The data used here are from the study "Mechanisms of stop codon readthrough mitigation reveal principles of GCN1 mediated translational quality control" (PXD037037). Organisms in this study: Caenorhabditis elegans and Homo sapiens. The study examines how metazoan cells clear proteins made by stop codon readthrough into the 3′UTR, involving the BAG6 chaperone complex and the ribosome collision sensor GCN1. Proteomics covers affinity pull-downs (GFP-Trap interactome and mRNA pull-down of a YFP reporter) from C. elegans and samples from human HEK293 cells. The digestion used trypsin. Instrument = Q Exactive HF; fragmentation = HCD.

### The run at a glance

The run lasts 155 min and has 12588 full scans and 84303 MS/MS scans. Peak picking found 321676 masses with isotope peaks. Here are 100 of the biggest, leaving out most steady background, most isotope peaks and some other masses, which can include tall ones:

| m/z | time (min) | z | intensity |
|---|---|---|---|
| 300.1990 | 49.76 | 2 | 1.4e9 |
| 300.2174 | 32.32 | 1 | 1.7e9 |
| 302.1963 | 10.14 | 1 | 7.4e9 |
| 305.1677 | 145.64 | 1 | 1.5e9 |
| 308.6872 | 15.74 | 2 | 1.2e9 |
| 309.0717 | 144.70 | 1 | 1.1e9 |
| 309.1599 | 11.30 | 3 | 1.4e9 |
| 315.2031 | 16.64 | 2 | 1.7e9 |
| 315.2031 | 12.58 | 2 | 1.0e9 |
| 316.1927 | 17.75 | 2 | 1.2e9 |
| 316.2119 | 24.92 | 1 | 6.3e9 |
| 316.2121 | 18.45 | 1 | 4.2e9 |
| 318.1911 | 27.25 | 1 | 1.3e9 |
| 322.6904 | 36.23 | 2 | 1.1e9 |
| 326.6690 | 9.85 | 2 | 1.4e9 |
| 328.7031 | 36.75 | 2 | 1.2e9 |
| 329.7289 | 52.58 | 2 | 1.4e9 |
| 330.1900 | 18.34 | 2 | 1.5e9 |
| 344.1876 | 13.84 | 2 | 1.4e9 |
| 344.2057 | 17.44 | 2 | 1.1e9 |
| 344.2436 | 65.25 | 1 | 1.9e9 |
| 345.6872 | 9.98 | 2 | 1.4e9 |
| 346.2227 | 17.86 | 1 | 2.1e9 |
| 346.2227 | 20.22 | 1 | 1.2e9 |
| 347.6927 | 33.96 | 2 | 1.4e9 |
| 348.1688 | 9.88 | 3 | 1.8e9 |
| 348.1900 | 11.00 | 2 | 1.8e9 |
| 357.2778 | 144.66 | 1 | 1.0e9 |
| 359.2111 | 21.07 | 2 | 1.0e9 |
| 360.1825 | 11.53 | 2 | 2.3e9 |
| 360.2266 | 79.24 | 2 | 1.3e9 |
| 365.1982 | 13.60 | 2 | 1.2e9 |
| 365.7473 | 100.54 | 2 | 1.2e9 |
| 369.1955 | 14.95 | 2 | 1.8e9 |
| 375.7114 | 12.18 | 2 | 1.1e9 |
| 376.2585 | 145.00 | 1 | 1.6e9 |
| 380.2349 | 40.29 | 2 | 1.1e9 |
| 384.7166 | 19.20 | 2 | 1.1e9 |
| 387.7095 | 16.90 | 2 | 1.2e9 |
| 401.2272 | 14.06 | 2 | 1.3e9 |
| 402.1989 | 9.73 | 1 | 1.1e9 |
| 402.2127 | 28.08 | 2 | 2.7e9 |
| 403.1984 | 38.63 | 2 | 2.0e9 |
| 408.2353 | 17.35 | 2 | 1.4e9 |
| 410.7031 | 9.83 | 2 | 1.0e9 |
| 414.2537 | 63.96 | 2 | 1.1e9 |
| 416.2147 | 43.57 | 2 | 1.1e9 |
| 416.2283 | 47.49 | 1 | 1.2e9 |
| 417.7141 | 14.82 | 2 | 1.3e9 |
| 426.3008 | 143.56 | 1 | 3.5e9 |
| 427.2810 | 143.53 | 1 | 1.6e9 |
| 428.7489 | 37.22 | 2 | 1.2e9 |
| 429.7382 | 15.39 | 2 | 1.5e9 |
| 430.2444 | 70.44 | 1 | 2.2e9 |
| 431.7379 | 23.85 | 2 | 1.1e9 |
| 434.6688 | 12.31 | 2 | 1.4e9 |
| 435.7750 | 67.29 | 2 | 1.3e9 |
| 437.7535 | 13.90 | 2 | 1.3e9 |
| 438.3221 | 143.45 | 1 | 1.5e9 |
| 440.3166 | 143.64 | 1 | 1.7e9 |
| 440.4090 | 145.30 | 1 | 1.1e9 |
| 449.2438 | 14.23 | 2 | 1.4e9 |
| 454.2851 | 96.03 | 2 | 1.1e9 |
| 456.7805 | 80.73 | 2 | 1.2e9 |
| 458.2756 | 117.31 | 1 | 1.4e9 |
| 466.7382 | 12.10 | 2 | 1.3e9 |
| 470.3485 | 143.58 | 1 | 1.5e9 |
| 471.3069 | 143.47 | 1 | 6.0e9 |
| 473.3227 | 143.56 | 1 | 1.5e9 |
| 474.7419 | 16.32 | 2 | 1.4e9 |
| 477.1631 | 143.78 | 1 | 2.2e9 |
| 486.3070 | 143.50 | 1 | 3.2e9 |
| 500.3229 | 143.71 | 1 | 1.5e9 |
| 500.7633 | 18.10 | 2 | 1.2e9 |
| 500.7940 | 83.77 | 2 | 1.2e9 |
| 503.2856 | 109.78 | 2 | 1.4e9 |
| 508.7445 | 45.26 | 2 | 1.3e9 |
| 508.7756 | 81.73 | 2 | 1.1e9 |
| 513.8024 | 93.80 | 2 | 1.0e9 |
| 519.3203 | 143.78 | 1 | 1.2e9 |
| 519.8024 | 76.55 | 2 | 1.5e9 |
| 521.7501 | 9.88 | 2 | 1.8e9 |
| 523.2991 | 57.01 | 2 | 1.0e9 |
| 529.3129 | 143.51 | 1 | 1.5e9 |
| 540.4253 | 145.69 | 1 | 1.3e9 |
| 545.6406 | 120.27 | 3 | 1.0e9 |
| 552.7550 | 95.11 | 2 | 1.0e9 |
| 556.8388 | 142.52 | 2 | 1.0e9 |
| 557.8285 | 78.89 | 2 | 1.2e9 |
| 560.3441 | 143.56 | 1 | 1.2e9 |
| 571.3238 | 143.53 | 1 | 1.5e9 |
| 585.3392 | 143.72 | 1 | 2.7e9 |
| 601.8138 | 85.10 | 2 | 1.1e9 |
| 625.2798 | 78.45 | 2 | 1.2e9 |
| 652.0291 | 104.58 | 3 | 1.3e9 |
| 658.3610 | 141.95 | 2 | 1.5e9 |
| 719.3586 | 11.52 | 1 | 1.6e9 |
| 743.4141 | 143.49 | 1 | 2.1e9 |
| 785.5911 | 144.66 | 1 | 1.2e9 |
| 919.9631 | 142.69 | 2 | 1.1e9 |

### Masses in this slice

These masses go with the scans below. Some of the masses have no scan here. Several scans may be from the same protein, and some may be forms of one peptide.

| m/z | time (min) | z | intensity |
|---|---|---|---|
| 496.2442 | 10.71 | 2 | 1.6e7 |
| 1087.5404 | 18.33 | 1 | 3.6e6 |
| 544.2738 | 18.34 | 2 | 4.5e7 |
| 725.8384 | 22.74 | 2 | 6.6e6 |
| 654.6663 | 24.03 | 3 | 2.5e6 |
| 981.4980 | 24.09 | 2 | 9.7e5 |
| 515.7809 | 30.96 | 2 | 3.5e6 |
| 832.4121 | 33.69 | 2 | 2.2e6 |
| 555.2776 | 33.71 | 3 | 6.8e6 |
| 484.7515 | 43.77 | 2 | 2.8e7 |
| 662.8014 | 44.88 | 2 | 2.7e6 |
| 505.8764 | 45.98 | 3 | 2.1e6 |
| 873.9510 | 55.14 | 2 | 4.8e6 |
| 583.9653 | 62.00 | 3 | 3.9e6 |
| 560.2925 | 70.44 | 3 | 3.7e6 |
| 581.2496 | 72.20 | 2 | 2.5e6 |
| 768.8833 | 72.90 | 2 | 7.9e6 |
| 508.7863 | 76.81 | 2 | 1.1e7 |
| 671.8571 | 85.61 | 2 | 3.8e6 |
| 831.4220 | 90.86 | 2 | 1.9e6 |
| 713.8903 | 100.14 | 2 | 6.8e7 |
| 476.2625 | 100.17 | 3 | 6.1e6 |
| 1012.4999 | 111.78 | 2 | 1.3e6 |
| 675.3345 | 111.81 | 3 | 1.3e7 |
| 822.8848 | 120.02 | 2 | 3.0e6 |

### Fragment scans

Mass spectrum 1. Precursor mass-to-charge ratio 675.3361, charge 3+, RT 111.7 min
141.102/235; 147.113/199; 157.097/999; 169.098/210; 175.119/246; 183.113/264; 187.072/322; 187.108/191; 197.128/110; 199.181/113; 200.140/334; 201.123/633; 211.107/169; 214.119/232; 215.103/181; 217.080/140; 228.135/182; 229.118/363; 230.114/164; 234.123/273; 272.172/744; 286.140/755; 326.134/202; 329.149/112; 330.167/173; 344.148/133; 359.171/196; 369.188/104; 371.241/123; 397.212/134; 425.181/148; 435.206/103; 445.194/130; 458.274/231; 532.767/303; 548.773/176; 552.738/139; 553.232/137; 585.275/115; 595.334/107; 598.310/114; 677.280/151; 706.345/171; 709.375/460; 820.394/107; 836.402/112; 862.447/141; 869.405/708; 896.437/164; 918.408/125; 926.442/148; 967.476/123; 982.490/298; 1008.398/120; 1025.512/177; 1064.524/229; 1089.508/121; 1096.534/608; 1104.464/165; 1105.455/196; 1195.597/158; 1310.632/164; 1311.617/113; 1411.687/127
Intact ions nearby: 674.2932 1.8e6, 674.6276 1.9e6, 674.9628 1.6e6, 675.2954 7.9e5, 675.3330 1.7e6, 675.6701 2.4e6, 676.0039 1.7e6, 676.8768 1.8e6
Matched peaks: 175.119: y1 +R; 272.172: y2 +P; 371.241: y3 +V; 458.274: y4 +S; 595.334: y5 +H; 709.375: y7 +GG; 869.405: y8 +C(+57.02); 435.206: y8++; 982.490: y9 +L; 1096.534: y10 +N; 548.773: y10++; 1195.597: y11 +V; 598.310: y11++; 1310.632: y12 +D; 1411.687: y13 +T; 706.345: y13++; 820.394: y15++ +DL; 157.097: b2 +GV; 286.140: b3 +E; 169.098: int SV-H2O; 187.108: int SV; 197.128: int VP; 200.140: int NL-CO; 201.123: int VE-CO; 211.107: int VE-H2O; 214.119: int VN; 215.103: int VD; 217.080: int TD; 228.135: int NL; 229.118: int VE; 326.134: int EVD-H2O; 329.149: int DVN; 330.167: int DLT; 344.148: int EVD; 445.194: int DLTD
Call: GVEVDLTDVNLC(+57.02)GGHSVPR - confident
From: fumarate reductase (NADH) (CELE_F48E8.3, Q09567)

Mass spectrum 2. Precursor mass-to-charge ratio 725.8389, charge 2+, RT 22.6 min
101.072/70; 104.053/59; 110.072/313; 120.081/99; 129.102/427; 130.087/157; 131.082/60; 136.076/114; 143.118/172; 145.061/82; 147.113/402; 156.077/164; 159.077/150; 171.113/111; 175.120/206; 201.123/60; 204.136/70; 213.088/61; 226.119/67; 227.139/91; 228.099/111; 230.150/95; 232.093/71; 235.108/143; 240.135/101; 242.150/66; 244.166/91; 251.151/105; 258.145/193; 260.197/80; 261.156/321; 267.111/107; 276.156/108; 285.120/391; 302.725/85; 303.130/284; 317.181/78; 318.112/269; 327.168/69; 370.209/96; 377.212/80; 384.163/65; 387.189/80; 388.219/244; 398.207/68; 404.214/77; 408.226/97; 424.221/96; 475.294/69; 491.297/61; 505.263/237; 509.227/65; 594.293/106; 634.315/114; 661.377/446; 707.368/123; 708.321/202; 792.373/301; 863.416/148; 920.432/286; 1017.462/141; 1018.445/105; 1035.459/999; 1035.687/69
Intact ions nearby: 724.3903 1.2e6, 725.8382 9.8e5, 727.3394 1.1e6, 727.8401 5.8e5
Matched peaks: 147.113: y1 +K; 276.156: y2 +E; 404.214: y3 +Q; 505.263: y4 +T; 792.373: y7 +GTE; 863.416: y8 +A; 920.432: y9 +G; 1035.459: y10 +N(+0.98); 159.077: b2 +AS; 303.130: b4 +SG; 129.102: y1-H2O; 130.087: y1-NH3; 258.145: y2-H2O; 387.189: y3-NH3; 509.227: y10-H2O++; 228.099: b3-H2O; 285.120: b4-H2O; 398.207: b5-H2O; 131.082: a2; 143.118: int GI-CO; 145.061: int SG; 171.113: int GI; 232.093: int SSG; 101.072: Imm-Q
Call: ASSGIN(+0.98)GAGTETQEK - confident
From: fumarate reductase (NADH) (CELE_F48E8.3, Q09567)

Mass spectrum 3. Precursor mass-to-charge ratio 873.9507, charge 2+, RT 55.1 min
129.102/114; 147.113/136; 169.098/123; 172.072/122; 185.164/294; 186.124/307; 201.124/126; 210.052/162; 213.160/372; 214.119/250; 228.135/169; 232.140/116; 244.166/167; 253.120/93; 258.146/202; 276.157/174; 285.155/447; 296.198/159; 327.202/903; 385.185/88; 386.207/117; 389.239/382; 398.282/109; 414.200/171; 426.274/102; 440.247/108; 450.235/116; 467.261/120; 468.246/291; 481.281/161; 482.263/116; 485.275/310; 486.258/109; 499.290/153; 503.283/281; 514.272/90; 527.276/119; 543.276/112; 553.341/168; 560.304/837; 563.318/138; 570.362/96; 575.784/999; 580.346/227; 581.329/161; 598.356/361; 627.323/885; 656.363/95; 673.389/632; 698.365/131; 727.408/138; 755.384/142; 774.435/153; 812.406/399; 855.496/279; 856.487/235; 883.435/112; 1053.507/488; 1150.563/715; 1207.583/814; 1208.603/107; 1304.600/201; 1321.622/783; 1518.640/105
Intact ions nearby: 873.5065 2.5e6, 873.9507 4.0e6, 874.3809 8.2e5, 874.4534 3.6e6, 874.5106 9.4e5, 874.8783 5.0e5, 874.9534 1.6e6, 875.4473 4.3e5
Matched peaks: 232.140: y2 +GR; 514.272: y5 +GPQ; 627.323: y6 +P(+15.99); 698.365: y7 +A; 755.384: y8 +G; 812.406: y9 +G; 883.435: y10 +A; 1053.507: y12 +P(+15.99)G; 1150.563: y13 +P; 575.784: y13++; 1207.583: y14 +G; 1321.622: y15 +N; 213.160: b2 +VI; 327.202: b3 +N; 426.274: b4 +V; 1304.600: y15-NH3; 185.164: a2; 172.072: int NG; 186.124: int NV-CO; 214.119: int NV; 228.135: int IN; 385.185: int NVNG
Call: VINVNGPP(+15.99)GAGGAP(+15.99)GPQGR - likely
From: COLlagen structural (dpy-14, G5EEB6), if the peptide is right

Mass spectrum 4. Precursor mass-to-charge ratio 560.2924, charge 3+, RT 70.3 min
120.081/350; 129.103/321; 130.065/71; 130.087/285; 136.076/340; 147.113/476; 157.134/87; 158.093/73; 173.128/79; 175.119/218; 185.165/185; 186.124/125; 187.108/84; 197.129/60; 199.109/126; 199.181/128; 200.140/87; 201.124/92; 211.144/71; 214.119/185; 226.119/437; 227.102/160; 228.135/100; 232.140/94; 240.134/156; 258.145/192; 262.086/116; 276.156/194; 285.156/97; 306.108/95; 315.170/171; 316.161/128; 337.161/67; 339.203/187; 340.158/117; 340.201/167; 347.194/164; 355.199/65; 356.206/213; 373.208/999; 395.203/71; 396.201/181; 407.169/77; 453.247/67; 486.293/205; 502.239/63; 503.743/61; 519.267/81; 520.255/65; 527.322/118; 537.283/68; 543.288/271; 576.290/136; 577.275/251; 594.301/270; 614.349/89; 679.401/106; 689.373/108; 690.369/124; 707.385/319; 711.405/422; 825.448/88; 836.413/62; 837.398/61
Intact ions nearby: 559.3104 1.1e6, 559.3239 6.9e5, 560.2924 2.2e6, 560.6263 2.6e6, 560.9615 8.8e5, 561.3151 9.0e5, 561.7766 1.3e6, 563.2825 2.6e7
Matched peaks: 147.113: y1 +K; 276.156: y2 +E; 373.208: y3 +P; 187.108: y3++; 486.293: y4 +I; 614.349: y5 +Q; 711.405: y6 +P; 356.206: y6++; 825.448: y7 +N; 543.288: y9++ +LM(+15.99); 337.161: b3 +QAH; 537.283: b5 +SL; 594.301: b6 +G; 707.385: b7 +L; 129.103: y1-H2O; 130.087: y1-NH3; 258.145: y2-H2O; 355.199: y3-H2O; 407.169: b4-NH3; 519.267: b5-H2O; 520.255: b5-NH3; 576.290: b6-H2O; 577.275: b6-NH3; 689.373: b7-H2O; 836.413: b8-H2O; 837.398: b8-NH3; 173.128: int SL-CO; 199.109: int PE-CO; 201.124: int SL; 211.144: int IP; 226.119: int PQ; 227.102: int PE; 262.086: int M(+15.99)N; 339.203: int PQI; 395.203: int HSLG; 453.247: int NPQI
Call: QAHSLGLM(+15.99)NPQIPEK - confident
From: Probable medium-chain specific acyl-CoA dehydrogenase 10, mitochondrial (acdh-10, Q22347)

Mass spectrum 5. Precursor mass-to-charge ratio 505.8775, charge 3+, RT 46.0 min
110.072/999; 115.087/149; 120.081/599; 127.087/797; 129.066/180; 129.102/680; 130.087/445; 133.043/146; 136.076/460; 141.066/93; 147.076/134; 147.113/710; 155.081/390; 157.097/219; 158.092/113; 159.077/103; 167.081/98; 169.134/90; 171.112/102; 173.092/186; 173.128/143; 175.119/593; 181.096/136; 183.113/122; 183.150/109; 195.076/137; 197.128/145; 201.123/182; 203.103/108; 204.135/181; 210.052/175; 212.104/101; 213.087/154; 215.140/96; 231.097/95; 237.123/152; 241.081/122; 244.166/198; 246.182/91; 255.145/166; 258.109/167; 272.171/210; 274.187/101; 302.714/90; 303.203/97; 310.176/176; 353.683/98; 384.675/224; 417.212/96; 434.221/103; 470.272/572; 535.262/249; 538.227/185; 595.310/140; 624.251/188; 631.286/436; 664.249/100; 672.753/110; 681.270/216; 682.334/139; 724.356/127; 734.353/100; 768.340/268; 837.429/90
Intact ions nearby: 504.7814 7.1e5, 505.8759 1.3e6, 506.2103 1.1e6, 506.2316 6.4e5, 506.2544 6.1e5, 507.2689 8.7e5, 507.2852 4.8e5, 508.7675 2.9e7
Matched peaks: none made
Call: not identified

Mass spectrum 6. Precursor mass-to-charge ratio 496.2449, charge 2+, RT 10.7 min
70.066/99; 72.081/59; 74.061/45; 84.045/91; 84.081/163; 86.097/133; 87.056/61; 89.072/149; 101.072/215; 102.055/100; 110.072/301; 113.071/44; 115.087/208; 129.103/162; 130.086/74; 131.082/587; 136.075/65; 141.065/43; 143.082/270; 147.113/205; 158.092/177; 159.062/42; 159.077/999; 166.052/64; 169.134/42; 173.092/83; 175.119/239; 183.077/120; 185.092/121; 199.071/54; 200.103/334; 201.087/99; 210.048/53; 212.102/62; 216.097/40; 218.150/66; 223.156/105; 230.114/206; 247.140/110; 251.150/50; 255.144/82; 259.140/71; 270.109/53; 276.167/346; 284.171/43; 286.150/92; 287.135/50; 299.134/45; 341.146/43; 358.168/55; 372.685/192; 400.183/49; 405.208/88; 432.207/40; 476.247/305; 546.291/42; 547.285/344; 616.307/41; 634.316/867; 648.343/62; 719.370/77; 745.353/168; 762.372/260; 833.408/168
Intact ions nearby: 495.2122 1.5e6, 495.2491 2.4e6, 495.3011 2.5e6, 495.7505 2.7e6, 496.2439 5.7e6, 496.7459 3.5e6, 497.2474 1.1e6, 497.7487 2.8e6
Matched peaks: 175.119: y1 +R; 276.167: y2 +T; 405.208: y3 +E; 476.247: y4 +A; 547.285: y5 +A; 634.316: y6 +S; 762.372: y7 +Q; 833.408: y8 +A; 159.077: b2 +SA; 230.114: b3 +A; 358.168: b4 +Q; 158.092: y1-NH3; 259.140: y2-NH3; 616.307: y6-H2O; 745.353: y7-NH3; 372.685: y7-H2O++; 141.065: b2-H2O; 212.102: b3-H2O; 341.146: b4-NH3; 131.082: a2; 115.087: int AA-CO; 143.082: int AA; 173.092: int AE-CO; 183.077: int AE-H2O; 200.103: int AQ; 201.087: int AE; 216.097: int QS; 287.135: int AQS; 74.061: Imm-T; 84.045: Imm-E-H2O; 101.072: Imm-Q; 102.055: Imm-E
Call: SAAQSAAETR - confident
From: fumarate reductase (NADH) (CELE_F48E8.3, Q09567)

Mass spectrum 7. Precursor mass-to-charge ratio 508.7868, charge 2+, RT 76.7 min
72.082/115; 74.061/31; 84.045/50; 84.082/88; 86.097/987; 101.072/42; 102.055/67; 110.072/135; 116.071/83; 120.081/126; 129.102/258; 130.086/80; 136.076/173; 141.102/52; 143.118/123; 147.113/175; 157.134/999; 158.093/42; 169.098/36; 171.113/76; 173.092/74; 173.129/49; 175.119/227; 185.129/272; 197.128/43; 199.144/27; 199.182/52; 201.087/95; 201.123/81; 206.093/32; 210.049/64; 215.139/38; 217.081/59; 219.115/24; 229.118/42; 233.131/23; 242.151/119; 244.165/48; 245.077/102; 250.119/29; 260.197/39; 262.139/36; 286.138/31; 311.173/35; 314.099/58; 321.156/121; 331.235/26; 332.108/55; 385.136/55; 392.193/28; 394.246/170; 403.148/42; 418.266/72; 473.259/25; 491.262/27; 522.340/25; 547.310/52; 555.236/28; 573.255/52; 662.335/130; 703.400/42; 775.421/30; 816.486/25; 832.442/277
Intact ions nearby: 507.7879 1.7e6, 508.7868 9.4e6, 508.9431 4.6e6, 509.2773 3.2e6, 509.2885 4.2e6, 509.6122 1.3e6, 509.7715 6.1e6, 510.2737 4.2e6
Matched peaks: 147.113: y1 +K; 260.197: y2 +I; 331.235: y3 +A; 418.266: y4 +S; 547.310: y5 +E; 662.335: y6 +D; 775.421: y7 +I; 832.442: y8 +G; 185.129: b2 +AL; 242.151: b3 +G; 129.102: y1-H2O; 130.086: y1-NH3; 157.134: a2; 143.118: int LG-CO; 171.113: int LG; 201.123: int ID-CO; 217.081: int ES; 229.118: int ID; 245.077: int DE; 286.138: int GID; 314.099: int DES-H2O; 332.108: int DES; 403.148: int DESA; 84.045: Imm-E-H2O; 84.082: Imm-K-NH3; 86.097: Imm-L/I; 102.055: Imm-E
Call: ALGIDESAIK - confident
From: fumarate reductase (NADH) (CELE_F48E8.3, Q09567)

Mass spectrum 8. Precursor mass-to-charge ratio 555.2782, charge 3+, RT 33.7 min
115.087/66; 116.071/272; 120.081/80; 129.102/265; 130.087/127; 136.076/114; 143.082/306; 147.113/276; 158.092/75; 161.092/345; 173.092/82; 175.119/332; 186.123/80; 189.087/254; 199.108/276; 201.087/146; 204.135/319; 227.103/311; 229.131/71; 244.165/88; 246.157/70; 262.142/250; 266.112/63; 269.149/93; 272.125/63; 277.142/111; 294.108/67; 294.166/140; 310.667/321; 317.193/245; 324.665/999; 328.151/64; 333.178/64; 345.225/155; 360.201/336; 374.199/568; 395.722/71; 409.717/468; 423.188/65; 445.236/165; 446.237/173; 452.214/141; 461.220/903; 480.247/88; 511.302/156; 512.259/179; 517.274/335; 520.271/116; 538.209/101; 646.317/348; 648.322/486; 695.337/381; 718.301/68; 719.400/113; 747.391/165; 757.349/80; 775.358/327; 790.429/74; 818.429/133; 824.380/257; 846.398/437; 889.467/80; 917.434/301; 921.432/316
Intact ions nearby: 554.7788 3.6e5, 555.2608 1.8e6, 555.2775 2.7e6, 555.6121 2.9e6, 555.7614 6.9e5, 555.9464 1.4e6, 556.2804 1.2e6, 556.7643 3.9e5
Matched peaks: 175.119: y1 +R; 246.157: y2 +A; 317.193: y3 +A; 446.237: y4 +E; 517.274: y5 +A; 646.317: y6 +E; 775.358: y7 +E; 846.398: y8 +A; 917.434: y9 +A; 294.166: b2 +HR; 648.322: b5 +PEQ; 324.665: b5++; 747.391: b6 +V; 374.199: b6++; 818.429: b7 +A; 409.717: b7++; 889.467: b8 +A; 445.236: b8++; 158.092: y1-NH3; 229.131: y2-NH3; 757.349: y7-H2O; 277.142: b2-NH3; 719.400: a6; 790.429: a7; 115.087: int AA-CO; 143.082: int AA; 173.092: int AE-CO; 199.108: int PE-CO; 201.087: int AE; 227.103: int PE; 272.125: int AAE
Call: HRPEQVAAEEAEAAR - confident
From: Protein lin-28 (lin-28, P92186)

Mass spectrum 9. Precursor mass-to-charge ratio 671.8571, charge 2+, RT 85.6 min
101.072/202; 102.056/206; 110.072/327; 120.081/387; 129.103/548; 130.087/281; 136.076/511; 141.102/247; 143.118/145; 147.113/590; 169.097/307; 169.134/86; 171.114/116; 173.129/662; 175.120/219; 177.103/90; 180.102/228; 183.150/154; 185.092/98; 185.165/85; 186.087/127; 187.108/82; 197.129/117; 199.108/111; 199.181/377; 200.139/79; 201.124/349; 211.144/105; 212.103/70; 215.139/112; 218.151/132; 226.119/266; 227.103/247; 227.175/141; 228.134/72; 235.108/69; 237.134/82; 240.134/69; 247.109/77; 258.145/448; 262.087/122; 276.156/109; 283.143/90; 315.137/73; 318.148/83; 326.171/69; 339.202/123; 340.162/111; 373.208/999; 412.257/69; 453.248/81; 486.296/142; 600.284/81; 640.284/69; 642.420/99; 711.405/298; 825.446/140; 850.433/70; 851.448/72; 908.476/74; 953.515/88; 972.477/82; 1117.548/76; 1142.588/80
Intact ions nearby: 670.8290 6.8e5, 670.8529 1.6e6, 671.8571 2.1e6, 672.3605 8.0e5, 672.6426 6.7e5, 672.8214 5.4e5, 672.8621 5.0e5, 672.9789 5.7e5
Compared with scan 4, the neutral mass is about 336.16 Da lighter. Shared peaks include scan 4's y1, y2, y3, y4, y6 and y7. Moved by the same mass: scan 4's b5 to 201.124 (b2 here), b6 to 258.145 (b3 here).
Matched peaks: 147.113: y1 +K; 276.156: y2 +E; 373.208: y3 +P; 486.296: y4 +I; 711.405: y6 +PQ; 825.446: y7 +N; 972.477: y8 +M(+15.99); 1142.588: y10 +GL; 201.124: b2 +SL; 258.145: b3 +G; 129.103: y1-H2O; 130.087: y1-NH3; 240.134: b3-H2O; 173.129: a2; 318.148: int GLM(+15.99); 339.202: int PQI; 340.162: int NPQ; 453.248: int NPQI; 101.072: Imm-Q; 102.056: Imm-E
Call: SLGLM(+15.99)NPQIPEK - confident
From: Probable medium-chain specific acyl-CoA dehydrogenase 10, mitochondrial (acdh-10, Q22347)

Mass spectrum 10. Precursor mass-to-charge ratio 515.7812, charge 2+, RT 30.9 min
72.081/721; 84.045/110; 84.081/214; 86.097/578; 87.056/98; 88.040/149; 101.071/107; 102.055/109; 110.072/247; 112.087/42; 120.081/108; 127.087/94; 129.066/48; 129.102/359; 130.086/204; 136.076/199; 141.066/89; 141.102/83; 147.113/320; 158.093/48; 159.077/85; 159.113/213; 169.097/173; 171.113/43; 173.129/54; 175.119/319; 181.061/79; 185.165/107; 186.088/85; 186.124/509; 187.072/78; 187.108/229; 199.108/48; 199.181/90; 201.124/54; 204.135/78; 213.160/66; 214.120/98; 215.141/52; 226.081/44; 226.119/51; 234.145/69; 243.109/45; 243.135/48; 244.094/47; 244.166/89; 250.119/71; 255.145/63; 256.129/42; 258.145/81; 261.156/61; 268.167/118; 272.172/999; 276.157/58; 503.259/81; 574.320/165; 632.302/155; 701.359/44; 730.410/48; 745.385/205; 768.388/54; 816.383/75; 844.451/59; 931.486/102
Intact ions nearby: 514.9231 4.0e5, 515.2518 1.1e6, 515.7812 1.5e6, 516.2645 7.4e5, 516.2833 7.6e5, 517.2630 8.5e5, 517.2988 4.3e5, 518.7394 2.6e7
Matched peaks: 147.113: y1 +K; 261.156: y2 +N; 503.259: y4 +NQ; 632.302: y5 +E; 745.385: y6 +L; 844.451: y7 +V; 931.486: y8 +S; 187.108: b2 +VS; 129.102: y1-H2O; 130.086: y1-NH3; 169.097: b2-H2O; 268.167: b3-H2O; 159.113: a2; 72.081: Imm-V; 84.045: Imm-E-H2O; 84.081: Imm-K-NH3; 86.097: Imm-L/I; 87.056: Imm-N; 101.071: Imm-Q; 102.055: Imm-E
Call: VSVLENQNK - confident
From: CREB homolog crh-1 (crh-1, Q9U2I0)

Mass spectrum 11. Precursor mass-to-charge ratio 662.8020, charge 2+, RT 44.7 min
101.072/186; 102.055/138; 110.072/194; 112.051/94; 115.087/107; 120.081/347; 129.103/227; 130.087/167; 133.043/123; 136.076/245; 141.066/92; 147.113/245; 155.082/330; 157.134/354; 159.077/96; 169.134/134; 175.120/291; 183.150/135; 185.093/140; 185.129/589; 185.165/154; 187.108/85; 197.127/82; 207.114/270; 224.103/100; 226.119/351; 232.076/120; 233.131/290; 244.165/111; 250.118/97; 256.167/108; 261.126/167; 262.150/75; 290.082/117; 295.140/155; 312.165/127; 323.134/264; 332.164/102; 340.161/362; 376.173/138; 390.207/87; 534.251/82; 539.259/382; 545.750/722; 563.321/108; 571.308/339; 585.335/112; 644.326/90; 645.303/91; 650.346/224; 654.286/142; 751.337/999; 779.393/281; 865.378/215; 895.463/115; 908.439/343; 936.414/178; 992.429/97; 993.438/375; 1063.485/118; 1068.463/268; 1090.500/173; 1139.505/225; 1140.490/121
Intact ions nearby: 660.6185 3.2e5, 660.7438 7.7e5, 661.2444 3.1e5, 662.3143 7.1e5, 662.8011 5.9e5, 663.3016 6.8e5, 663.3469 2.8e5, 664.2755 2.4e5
Matched peaks: 175.120: y1 +R; 539.259: y4 +YSN; 654.286: y5 +D; 751.337: y6 +P; 376.173: y6++; 865.378: y7 +N; 936.414: y8 +A; 993.438: y9 +G; 1090.500: y10 +P; 545.750: y10++; 332.164: b3 +FSP; 207.114: a2; 226.119: int PGA; 340.161: int PGAN; 120.081: Imm-F; 136.076: Imm-Y
Call: FSPGANPDYSNR - confident
From: RNA-binding protein 6 (CELE_F53B3.6, Q20711)

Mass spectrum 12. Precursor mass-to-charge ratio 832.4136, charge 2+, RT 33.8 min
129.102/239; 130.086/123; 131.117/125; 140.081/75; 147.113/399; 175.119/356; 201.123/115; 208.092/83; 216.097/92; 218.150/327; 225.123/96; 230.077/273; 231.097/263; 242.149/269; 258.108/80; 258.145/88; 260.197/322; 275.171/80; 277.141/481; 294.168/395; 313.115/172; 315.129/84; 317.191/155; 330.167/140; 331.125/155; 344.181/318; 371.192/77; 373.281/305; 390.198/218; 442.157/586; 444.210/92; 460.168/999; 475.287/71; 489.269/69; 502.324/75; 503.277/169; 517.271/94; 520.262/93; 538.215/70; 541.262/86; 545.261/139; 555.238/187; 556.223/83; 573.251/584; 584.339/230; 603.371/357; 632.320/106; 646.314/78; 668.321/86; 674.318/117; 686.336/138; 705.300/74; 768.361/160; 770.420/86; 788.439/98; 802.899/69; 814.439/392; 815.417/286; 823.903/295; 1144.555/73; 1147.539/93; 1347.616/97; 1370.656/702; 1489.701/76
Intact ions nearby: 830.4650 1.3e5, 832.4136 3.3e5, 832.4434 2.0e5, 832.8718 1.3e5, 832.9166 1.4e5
The same neutral mass as scan 8, in a different charge state and at about the same time. The peaks in common include that scan's b2, y1, y3, y5 and y6.
Matched peaks: 175.119: y1 +R; 317.191: y3 +AA; 517.271: y5 +AE; 646.314: y6 +E; 1144.555: y11; 1370.656: y13 +PE; 294.168: b2 +HR; 520.262: b4 +PE; 1147.539: b10; 1347.616: b12 +AE; 674.318: b12++; 1489.701: b14 +AA; 277.141: b2-NH3; 823.903: precursor-NH3++; 242.149: int VAA; 371.192: int VAAE
Call: HRPEQVAAEEAEAAR - probable
From: Protein lin-28 (lin-28, P92186)

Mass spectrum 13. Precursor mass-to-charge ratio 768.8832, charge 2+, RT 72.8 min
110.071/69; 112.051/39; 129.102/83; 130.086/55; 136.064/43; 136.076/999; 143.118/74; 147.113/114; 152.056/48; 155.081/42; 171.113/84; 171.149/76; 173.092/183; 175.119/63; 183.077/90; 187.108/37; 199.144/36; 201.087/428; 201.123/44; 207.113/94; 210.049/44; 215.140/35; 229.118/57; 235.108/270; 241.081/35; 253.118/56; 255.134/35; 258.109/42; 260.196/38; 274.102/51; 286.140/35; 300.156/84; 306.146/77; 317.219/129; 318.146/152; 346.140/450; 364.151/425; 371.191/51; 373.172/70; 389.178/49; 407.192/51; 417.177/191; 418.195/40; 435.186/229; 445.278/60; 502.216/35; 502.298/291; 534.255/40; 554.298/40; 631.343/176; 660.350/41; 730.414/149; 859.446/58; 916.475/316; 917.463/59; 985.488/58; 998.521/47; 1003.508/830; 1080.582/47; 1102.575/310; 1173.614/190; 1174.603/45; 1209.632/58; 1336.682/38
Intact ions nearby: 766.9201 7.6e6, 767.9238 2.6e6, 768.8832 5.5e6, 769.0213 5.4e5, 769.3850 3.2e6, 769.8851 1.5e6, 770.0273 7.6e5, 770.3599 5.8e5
Matched peaks: 147.113: y1 +K; 260.196: y2 +L; 317.219: y3 +G; 445.278: y4 +Q; 502.298: y5 +G; 631.343: y6 +E; 730.414: y7 +V; 859.446: y8 +E; 916.475: y9 +G; 1003.508: y10 +S; 1102.575: y11 +V; 1173.614: y12 +A; 1336.682: y13 +Y; 201.087: b2 +EA; 364.151: b3 +Y; 435.186: b4 +A; 534.255: b5 +V; 129.102: y1-H2O; 130.086: y1-NH3; 985.488: y10-H2O; 183.077: b2-H2O; 346.140: b3-H2O; 417.177: b4-H2O; 173.092: a2; 407.192: a4; 143.118: int AV-CO; 171.113: int AV; 187.108: int VS; 201.123: int EV-CO; 207.113: int AY-CO; 229.118: int EV; 235.108: int AY; 274.102: int SGE; 286.140: int GEV; 306.146: int AYA; 373.172: int VSGE; 136.076: Imm-Y
Call: EAYAVSGEVEGQGLK - confident
From: Protein lin-28 (lin-28, P92186)

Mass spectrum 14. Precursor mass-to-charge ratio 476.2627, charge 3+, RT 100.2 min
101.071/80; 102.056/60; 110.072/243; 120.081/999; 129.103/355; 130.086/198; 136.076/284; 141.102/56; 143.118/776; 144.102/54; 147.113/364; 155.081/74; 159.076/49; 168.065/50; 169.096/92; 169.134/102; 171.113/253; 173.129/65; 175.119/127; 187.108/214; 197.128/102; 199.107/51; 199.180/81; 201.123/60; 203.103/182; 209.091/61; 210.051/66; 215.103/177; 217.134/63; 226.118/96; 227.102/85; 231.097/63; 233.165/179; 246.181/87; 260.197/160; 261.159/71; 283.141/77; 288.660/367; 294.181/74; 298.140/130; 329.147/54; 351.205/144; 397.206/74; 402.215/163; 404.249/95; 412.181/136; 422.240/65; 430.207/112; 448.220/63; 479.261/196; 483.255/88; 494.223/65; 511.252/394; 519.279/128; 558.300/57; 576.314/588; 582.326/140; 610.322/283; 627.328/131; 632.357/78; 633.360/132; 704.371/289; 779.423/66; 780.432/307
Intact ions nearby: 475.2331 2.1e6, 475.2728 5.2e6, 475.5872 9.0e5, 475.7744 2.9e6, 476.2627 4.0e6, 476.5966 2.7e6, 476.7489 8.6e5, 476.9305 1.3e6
Matched peaks: 147.113: y1 +K; 294.181: y2 +F; 351.205: y3 +G; 422.240: y4 +A; 479.261: y5 +G; 576.314: y6 +P; 288.660: y6++; 704.371: y8 +GA; 197.128: b2 +VP; 397.206: b4 +AE; 511.252: b5 +N; 610.322: b6 +V; 780.432: b8 +LG; 129.103: y1-H2O; 130.086: y1-NH3; 494.223: b5-NH3; 169.134: a2; 483.255: a5; 582.326: a6; 141.102: int PA-CO; 143.118: int LG-CO; 155.081: int PG; 169.096: int PA; 171.113: int LG; 226.118: int GAP; 283.141: int GAPG; 298.140: int PAE; 412.181: int PAEN; 430.207: int PGAGF; 102.056: Imm-E; 120.081: Imm-F
Call: VPAENVLGAPGAGFK - confident
From: Probable medium-chain specific acyl-CoA dehydrogenase 10, mitochondrial (acdh-10, Q22347)

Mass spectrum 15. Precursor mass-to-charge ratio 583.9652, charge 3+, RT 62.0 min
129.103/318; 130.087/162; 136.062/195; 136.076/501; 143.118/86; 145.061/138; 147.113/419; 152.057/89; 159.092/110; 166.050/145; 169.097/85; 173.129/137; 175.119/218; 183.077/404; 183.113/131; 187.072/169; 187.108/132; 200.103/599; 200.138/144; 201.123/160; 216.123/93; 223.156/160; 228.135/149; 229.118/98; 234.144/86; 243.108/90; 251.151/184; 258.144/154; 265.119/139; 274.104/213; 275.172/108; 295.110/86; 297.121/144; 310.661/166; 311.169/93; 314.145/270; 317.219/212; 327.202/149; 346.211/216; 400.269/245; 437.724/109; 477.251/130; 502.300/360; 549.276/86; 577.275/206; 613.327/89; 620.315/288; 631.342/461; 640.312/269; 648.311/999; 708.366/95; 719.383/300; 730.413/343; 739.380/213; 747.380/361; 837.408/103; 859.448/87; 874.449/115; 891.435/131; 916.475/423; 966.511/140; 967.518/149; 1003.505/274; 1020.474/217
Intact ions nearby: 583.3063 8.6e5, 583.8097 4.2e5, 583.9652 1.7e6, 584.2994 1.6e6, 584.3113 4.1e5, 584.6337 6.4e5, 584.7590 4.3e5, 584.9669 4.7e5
Compared with scan 13, this peptide measures about 213.12 Da heavier. The peaks in common include scan 13's y1, y3, y5, y6, y7, y8, y9 and y10. Shifted by that mass: scan 13's b3 to 577.275 (b5 here), b4 to 648.311 (b6 here), b5 to 747.380 (b7 here).
Matched peaks: 147.113: y1 +K; 317.219: y3 +GL; 502.300: y5 +GQ; 631.342: y6 +E; 730.413: y7 +V; 859.448: y8 +E; 916.475: y9 +G; 1003.505: y10 +S; 577.275: b5; 648.311: b6 +A; 747.380: b7 +V; 891.435: b9 +SG; 1020.474: b10 +E; 129.103: y1-H2O; 130.087: y1-NH3; 613.327: y6-H2O; 549.276: a5; 620.315: a6; 719.383: a7; 243.108: int GQG; 258.144: int AVS; 274.104: int SGE; 136.076: Imm-Y
Call: GREAYAVSGEVEGQGLK - confident
From: Protein lin-28 (lin-28, P92186)
Likely also present: AQNLVYMAQK [z=2] - 200.103: b2; 275.172: y2; 314.145: b3; 346.211: y3; 477.251: y4; 640.312: y5; 739.380: y6; 966.511: y8

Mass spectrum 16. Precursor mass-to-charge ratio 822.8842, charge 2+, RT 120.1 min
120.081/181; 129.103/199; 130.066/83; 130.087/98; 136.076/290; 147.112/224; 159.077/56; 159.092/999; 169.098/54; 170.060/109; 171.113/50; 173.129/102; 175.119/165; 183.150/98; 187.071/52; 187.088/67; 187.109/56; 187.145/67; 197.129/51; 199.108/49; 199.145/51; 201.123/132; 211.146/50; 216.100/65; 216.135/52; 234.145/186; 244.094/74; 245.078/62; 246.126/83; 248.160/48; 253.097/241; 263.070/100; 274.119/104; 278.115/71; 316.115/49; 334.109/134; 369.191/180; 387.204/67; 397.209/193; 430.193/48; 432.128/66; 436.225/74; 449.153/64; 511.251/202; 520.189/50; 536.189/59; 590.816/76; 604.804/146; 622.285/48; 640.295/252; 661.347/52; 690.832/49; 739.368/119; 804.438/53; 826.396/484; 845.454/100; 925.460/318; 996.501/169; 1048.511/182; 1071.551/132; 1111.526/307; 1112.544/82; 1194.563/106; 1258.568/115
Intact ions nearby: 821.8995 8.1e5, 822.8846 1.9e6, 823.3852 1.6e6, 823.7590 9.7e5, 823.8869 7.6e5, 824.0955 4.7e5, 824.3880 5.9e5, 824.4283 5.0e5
Matched peaks: 147.112: y1 +K; 234.145: y2 +S; 397.209: y3 +Y; 511.251: y4 +N; 640.295: y5 +E; 739.368: y6 +V; 826.396: y7 +S; 925.460: y8 +V; 996.501: y9 +A; 1111.526: y10 +D; 1258.568: y11 +M(+15.99); 201.123: b2 +LS; 387.204: b3 +W; 129.103: y1-H2O; 130.087: y1-NH3; 216.135: y2-H2O; 622.285: y5-H2O; 1194.563: y11-CH4SO; 369.191: b3-H2O; 173.129: a2; 159.077: int DA-CO; 169.098: int VS-H2O; 171.113: int AV; 187.071: int DA; 187.109: int VS; 216.100: int EN-CO; 244.094: int EN; 246.126: int SW-CO; 263.070: int M(+15.99)D; 274.119: int SW; 278.115: int NY; 334.109: int M(+15.99)DA; 430.193: int SVEN; 520.189: int WM(+15.99)DA; 136.076: Imm-Y; 159.092: Imm-W
Call: LSWM(+15.99)DAVSVENYSK - confident
From: 26S proteasome non-ATPase regulatory subunit 14 (rpn-11, O76577)

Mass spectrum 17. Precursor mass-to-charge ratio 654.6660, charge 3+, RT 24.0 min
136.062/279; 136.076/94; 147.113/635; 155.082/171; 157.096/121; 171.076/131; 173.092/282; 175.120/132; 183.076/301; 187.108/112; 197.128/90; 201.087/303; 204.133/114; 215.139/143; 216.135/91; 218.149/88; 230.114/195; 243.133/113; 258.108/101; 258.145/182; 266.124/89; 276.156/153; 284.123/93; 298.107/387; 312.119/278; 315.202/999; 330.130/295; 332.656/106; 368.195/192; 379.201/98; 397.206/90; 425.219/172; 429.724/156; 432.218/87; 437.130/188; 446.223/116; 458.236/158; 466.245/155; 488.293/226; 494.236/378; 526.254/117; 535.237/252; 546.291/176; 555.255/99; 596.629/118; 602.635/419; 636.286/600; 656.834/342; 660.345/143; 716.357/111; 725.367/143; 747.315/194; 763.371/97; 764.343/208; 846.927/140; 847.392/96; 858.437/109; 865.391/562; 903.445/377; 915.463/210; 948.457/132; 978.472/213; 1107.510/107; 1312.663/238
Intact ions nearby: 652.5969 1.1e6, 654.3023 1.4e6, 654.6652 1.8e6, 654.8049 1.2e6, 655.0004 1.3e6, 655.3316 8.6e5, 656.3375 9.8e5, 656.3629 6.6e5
Matched peaks: 147.113: y1 +K; 488.293: y4 +QGR; 660.345: y6 +GD; 858.437: y8 +PT; 429.724: y8++; 915.463: y9 +G; 458.236: y9++; 1312.663: y13; 656.834: y13++; 725.367: y14++ +H; 846.927: y17++ +GSV; 903.445: y18++ +P(+15.99); 602.635: y18+++; 157.096: b2 +GV; 763.371: b8; 716.357: y14-H2O++; 258.108: int P(+15.99)GS; 494.236: int P(+15.99)GSVH
Call: GVP(+15.99)GSVHP(+15.99)GVQGPTGDQGRK - probable
From: COLlagen structural (dpy-14, G5EEB6)

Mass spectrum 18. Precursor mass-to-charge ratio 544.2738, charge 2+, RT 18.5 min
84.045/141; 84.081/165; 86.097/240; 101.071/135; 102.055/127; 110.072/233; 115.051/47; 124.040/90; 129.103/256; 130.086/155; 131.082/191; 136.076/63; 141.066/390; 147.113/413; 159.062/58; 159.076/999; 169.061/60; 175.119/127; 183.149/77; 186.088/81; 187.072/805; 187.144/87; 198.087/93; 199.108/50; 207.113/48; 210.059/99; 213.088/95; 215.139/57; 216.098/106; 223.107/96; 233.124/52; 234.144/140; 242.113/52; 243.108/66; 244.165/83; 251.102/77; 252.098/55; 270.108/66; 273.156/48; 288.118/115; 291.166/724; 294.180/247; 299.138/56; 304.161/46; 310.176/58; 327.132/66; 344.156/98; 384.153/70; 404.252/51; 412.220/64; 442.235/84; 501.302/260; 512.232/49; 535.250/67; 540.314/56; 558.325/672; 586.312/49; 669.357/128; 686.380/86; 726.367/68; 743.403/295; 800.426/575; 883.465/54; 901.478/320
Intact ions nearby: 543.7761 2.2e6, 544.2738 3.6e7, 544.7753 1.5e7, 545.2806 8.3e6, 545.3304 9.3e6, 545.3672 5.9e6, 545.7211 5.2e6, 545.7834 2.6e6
Matched peaks: 147.113: y1 +K; 234.144: y2 +S; 291.166: y3 +G; 404.252: y4 +I; 501.302: y5 +P; 558.325: y6 +G; 686.380: y7 +Q; 743.403: y8 +G; 800.426: y9 +G; 901.478: y10 +T; 187.072: b2 +GE; 288.118: b3 +T; 129.103: y1-H2O; 130.086: y1-NH3; 273.156: y3-H2O; 540.314: y6-H2O; 669.357: y7-NH3; 883.465: y10-H2O; 442.235: y10-H2O++; 169.061: b2-H2O; 270.108: b3-H2O; 327.132: b4-H2O; 384.153: b5-H2O; 159.076: a2; 115.051: int GG; 186.088: int GQ; 198.087: int TGG-H2O; 216.098: int TGG; 243.108: int GGQ; 344.156: int TGGQ; 84.045: Imm-E-H2O; 84.081: Imm-K-NH3; 86.097: Imm-L/I; 101.071: Imm-Q; 102.055: Imm-E
Call: GETGGQGPIGSK - confident
From: COLlagen structural (dpy-14, G5EEB6)

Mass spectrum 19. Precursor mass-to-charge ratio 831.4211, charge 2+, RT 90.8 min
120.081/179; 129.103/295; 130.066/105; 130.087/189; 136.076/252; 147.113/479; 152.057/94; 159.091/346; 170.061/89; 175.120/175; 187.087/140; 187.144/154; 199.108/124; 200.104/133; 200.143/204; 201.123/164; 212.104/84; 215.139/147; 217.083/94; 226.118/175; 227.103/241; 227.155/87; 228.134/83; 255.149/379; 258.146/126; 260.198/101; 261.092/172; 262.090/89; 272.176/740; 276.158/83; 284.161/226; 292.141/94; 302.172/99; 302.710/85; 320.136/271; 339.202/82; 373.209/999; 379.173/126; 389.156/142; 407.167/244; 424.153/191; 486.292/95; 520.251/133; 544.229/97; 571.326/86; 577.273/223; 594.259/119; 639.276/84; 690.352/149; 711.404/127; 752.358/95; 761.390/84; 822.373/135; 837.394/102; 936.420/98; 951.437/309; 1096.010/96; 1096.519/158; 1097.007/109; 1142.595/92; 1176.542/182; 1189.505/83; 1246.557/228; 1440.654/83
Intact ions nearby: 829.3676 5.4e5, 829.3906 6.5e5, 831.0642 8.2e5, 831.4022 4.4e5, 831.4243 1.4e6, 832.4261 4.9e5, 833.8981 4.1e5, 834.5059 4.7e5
Against scan 4, the neutral mass is about 17.03 Da lighter. Shared peaks include scan 4's y1, y2, y3, y4 and y6. Moved by the same mass: scan 4's b3 to 320.136, b5 to 520.251, b6 to 577.273, b7 to 690.352.
Matched peaks: 147.113: y1 +K; 276.158: y2 +E; 373.209: y3 +P; 486.292: y4 +I; 711.404: y6 +PQ; 1142.595: y10; 320.136: b3 +(-17.03)-QAH; 407.167: b4 +S; 520.251: b5 +L; 577.273: b6 +G; 690.352: b7 +L; 837.394: b8 +M(+15.99); 951.437: b9 +N; 1176.542: b11 +PQ; 129.103: y1-H2O; 130.087: y1-NH3; 258.146: y2-H2O; 389.156: b4-H2O; 292.141: a3; 379.173: a4; 339.202: int PQI
Call: (-17.03)-QAHSLGLM(+15.99)NPQIPEK - confident
From: Probable medium-chain specific acyl-CoA dehydrogenase 10, mitochondrial (acdh-10, Q22347)

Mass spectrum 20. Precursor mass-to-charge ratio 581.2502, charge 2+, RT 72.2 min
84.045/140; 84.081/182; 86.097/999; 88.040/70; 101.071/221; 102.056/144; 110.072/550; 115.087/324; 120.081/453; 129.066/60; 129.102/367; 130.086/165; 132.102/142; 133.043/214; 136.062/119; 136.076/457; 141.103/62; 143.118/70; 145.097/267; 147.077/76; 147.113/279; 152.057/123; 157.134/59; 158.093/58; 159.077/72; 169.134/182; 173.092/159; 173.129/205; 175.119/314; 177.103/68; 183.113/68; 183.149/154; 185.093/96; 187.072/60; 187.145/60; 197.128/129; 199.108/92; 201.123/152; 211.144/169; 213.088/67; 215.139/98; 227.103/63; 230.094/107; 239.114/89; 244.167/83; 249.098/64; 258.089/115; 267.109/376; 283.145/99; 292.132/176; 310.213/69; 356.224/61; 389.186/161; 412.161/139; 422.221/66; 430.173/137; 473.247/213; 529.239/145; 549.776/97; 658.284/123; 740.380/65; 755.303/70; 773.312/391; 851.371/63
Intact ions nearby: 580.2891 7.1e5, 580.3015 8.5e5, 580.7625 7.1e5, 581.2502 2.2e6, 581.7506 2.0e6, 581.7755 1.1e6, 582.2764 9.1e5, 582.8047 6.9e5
Matched peaks: 132.102: y1 +L; 292.132: y2 +C(+57.02); 389.186: y3 +P; 267.109: b2 +HE; 430.173: b3 +Y; 529.239: b4 +V; 658.284: b5 +E; 773.312: b6 +D; 249.098: b2-H2O; 412.161: b3-H2O; 755.303: b6-H2O; 239.114: a2; 84.045: Imm-E-H2O; 86.097: Imm-L/I; 88.040: Imm-D; 102.056: Imm-E; 110.072: Imm-H; 133.043: Imm-C(cam); 136.076: Imm-Y
Call: HEYVEDPC(+57.02)L - confident
From: Transthyretin-like family protein (ttr-14, Q22192)

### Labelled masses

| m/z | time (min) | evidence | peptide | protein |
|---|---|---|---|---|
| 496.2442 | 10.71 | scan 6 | SAAQSAAETR | fumarate reductase (NADH) (Q09567) |
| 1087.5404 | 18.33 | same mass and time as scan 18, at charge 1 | GETGGQGPIGSK | dpy-14 |
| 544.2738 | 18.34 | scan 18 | GETGGQGPIGSK | dpy-14 |
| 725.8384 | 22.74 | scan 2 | ASSGIN(+0.98)GAGTETQEK | fumarate reductase (NADH) (Q09567) |
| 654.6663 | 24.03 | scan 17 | GVP(+15.99)GSVHP(+15.99)GVQGPTGDQGRK | dpy-14 |
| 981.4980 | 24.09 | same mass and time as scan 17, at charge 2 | GVP(+15.99)GSVHP(+15.99)GVQGPTGDQGRK | dpy-14 |
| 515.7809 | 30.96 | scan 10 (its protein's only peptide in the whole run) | VSVLENQNK | crh-1 (rests on one peptide) |
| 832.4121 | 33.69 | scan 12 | HRPEQVAAEEAEAAR | lin-28 |
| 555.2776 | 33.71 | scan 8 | HRPEQVAAEEAEAAR | lin-28 |
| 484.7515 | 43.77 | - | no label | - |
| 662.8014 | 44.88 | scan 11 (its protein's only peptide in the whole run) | FSPGANPDYSNR | RNA-binding protein 6 (Q20711) (rests on one peptide) |
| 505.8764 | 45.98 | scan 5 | no label | - |
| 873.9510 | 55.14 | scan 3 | VINVNGPP(+15.99)GAGGAP(+15.99)GPQGR (uncertain) | dpy-14, if the peptide is right |
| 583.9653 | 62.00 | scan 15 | GREAYAVSGEVEGQGLK | lin-28 |
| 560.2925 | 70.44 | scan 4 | QAHSLGLM(+15.99)NPQIPEK | acdh-10 |
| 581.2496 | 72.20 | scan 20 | HEYVEDPC(+57.02)L | ttr-14 |
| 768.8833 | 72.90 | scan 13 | EAYAVSGEVEGQGLK | lin-28 |
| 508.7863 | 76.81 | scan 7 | ALGIDESAIK | fumarate reductase (NADH) (Q09567) |
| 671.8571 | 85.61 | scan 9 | SLGLM(+15.99)NPQIPEK | acdh-10 |
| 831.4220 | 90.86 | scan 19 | (-17.03)-QAHSLGLM(+15.99)NPQIPEK | acdh-10 |
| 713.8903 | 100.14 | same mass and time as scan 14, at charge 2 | VPAENVLGAPGAGFK | acdh-10 |
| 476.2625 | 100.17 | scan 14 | VPAENVLGAPGAGFK | acdh-10 |
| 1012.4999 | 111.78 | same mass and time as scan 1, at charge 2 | GVEVDLTDVNLC(+57.02)GGHSVPR | fumarate reductase (NADH) (Q09567) |
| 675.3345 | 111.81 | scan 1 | GVEVDLTDVNLC(+57.02)GGHSVPR | fumarate reductase (NADH) (Q09567) |
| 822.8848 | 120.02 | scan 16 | LSWM(+15.99)DAVSVENYSK | rpn-11 |

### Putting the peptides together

- Scans 1, 2, 6 and 7: 4 peptides of fumarate reductase (NADH) (CELE_F48E8.3, Q09567). These scans cover residues 50-64, 107-125, 369-378 and 481-490 of its 493 residues.
- Scans 4, 9, 14 and 19: 3 peptides of Probable medium-chain specific acyl-CoA dehydrogenase 10, mitochondrial (acdh-10, Q22347). These scans cover residues 70-84 and 247-261 of its 417 residues.
- Scans 8, 12, 13 and 15: 3 peptides of Protein lin-28 (lin-28, P92186). These scans cover residues 111-127 and 188-202 of its 227 residues.
- Scans 17 and 18: 2 peptides of COLlagen structural (dpy-14, G5EEB6). These scans cover residues 267-286 and 293-304 of its 322 residues. Scan 3 may belong here too.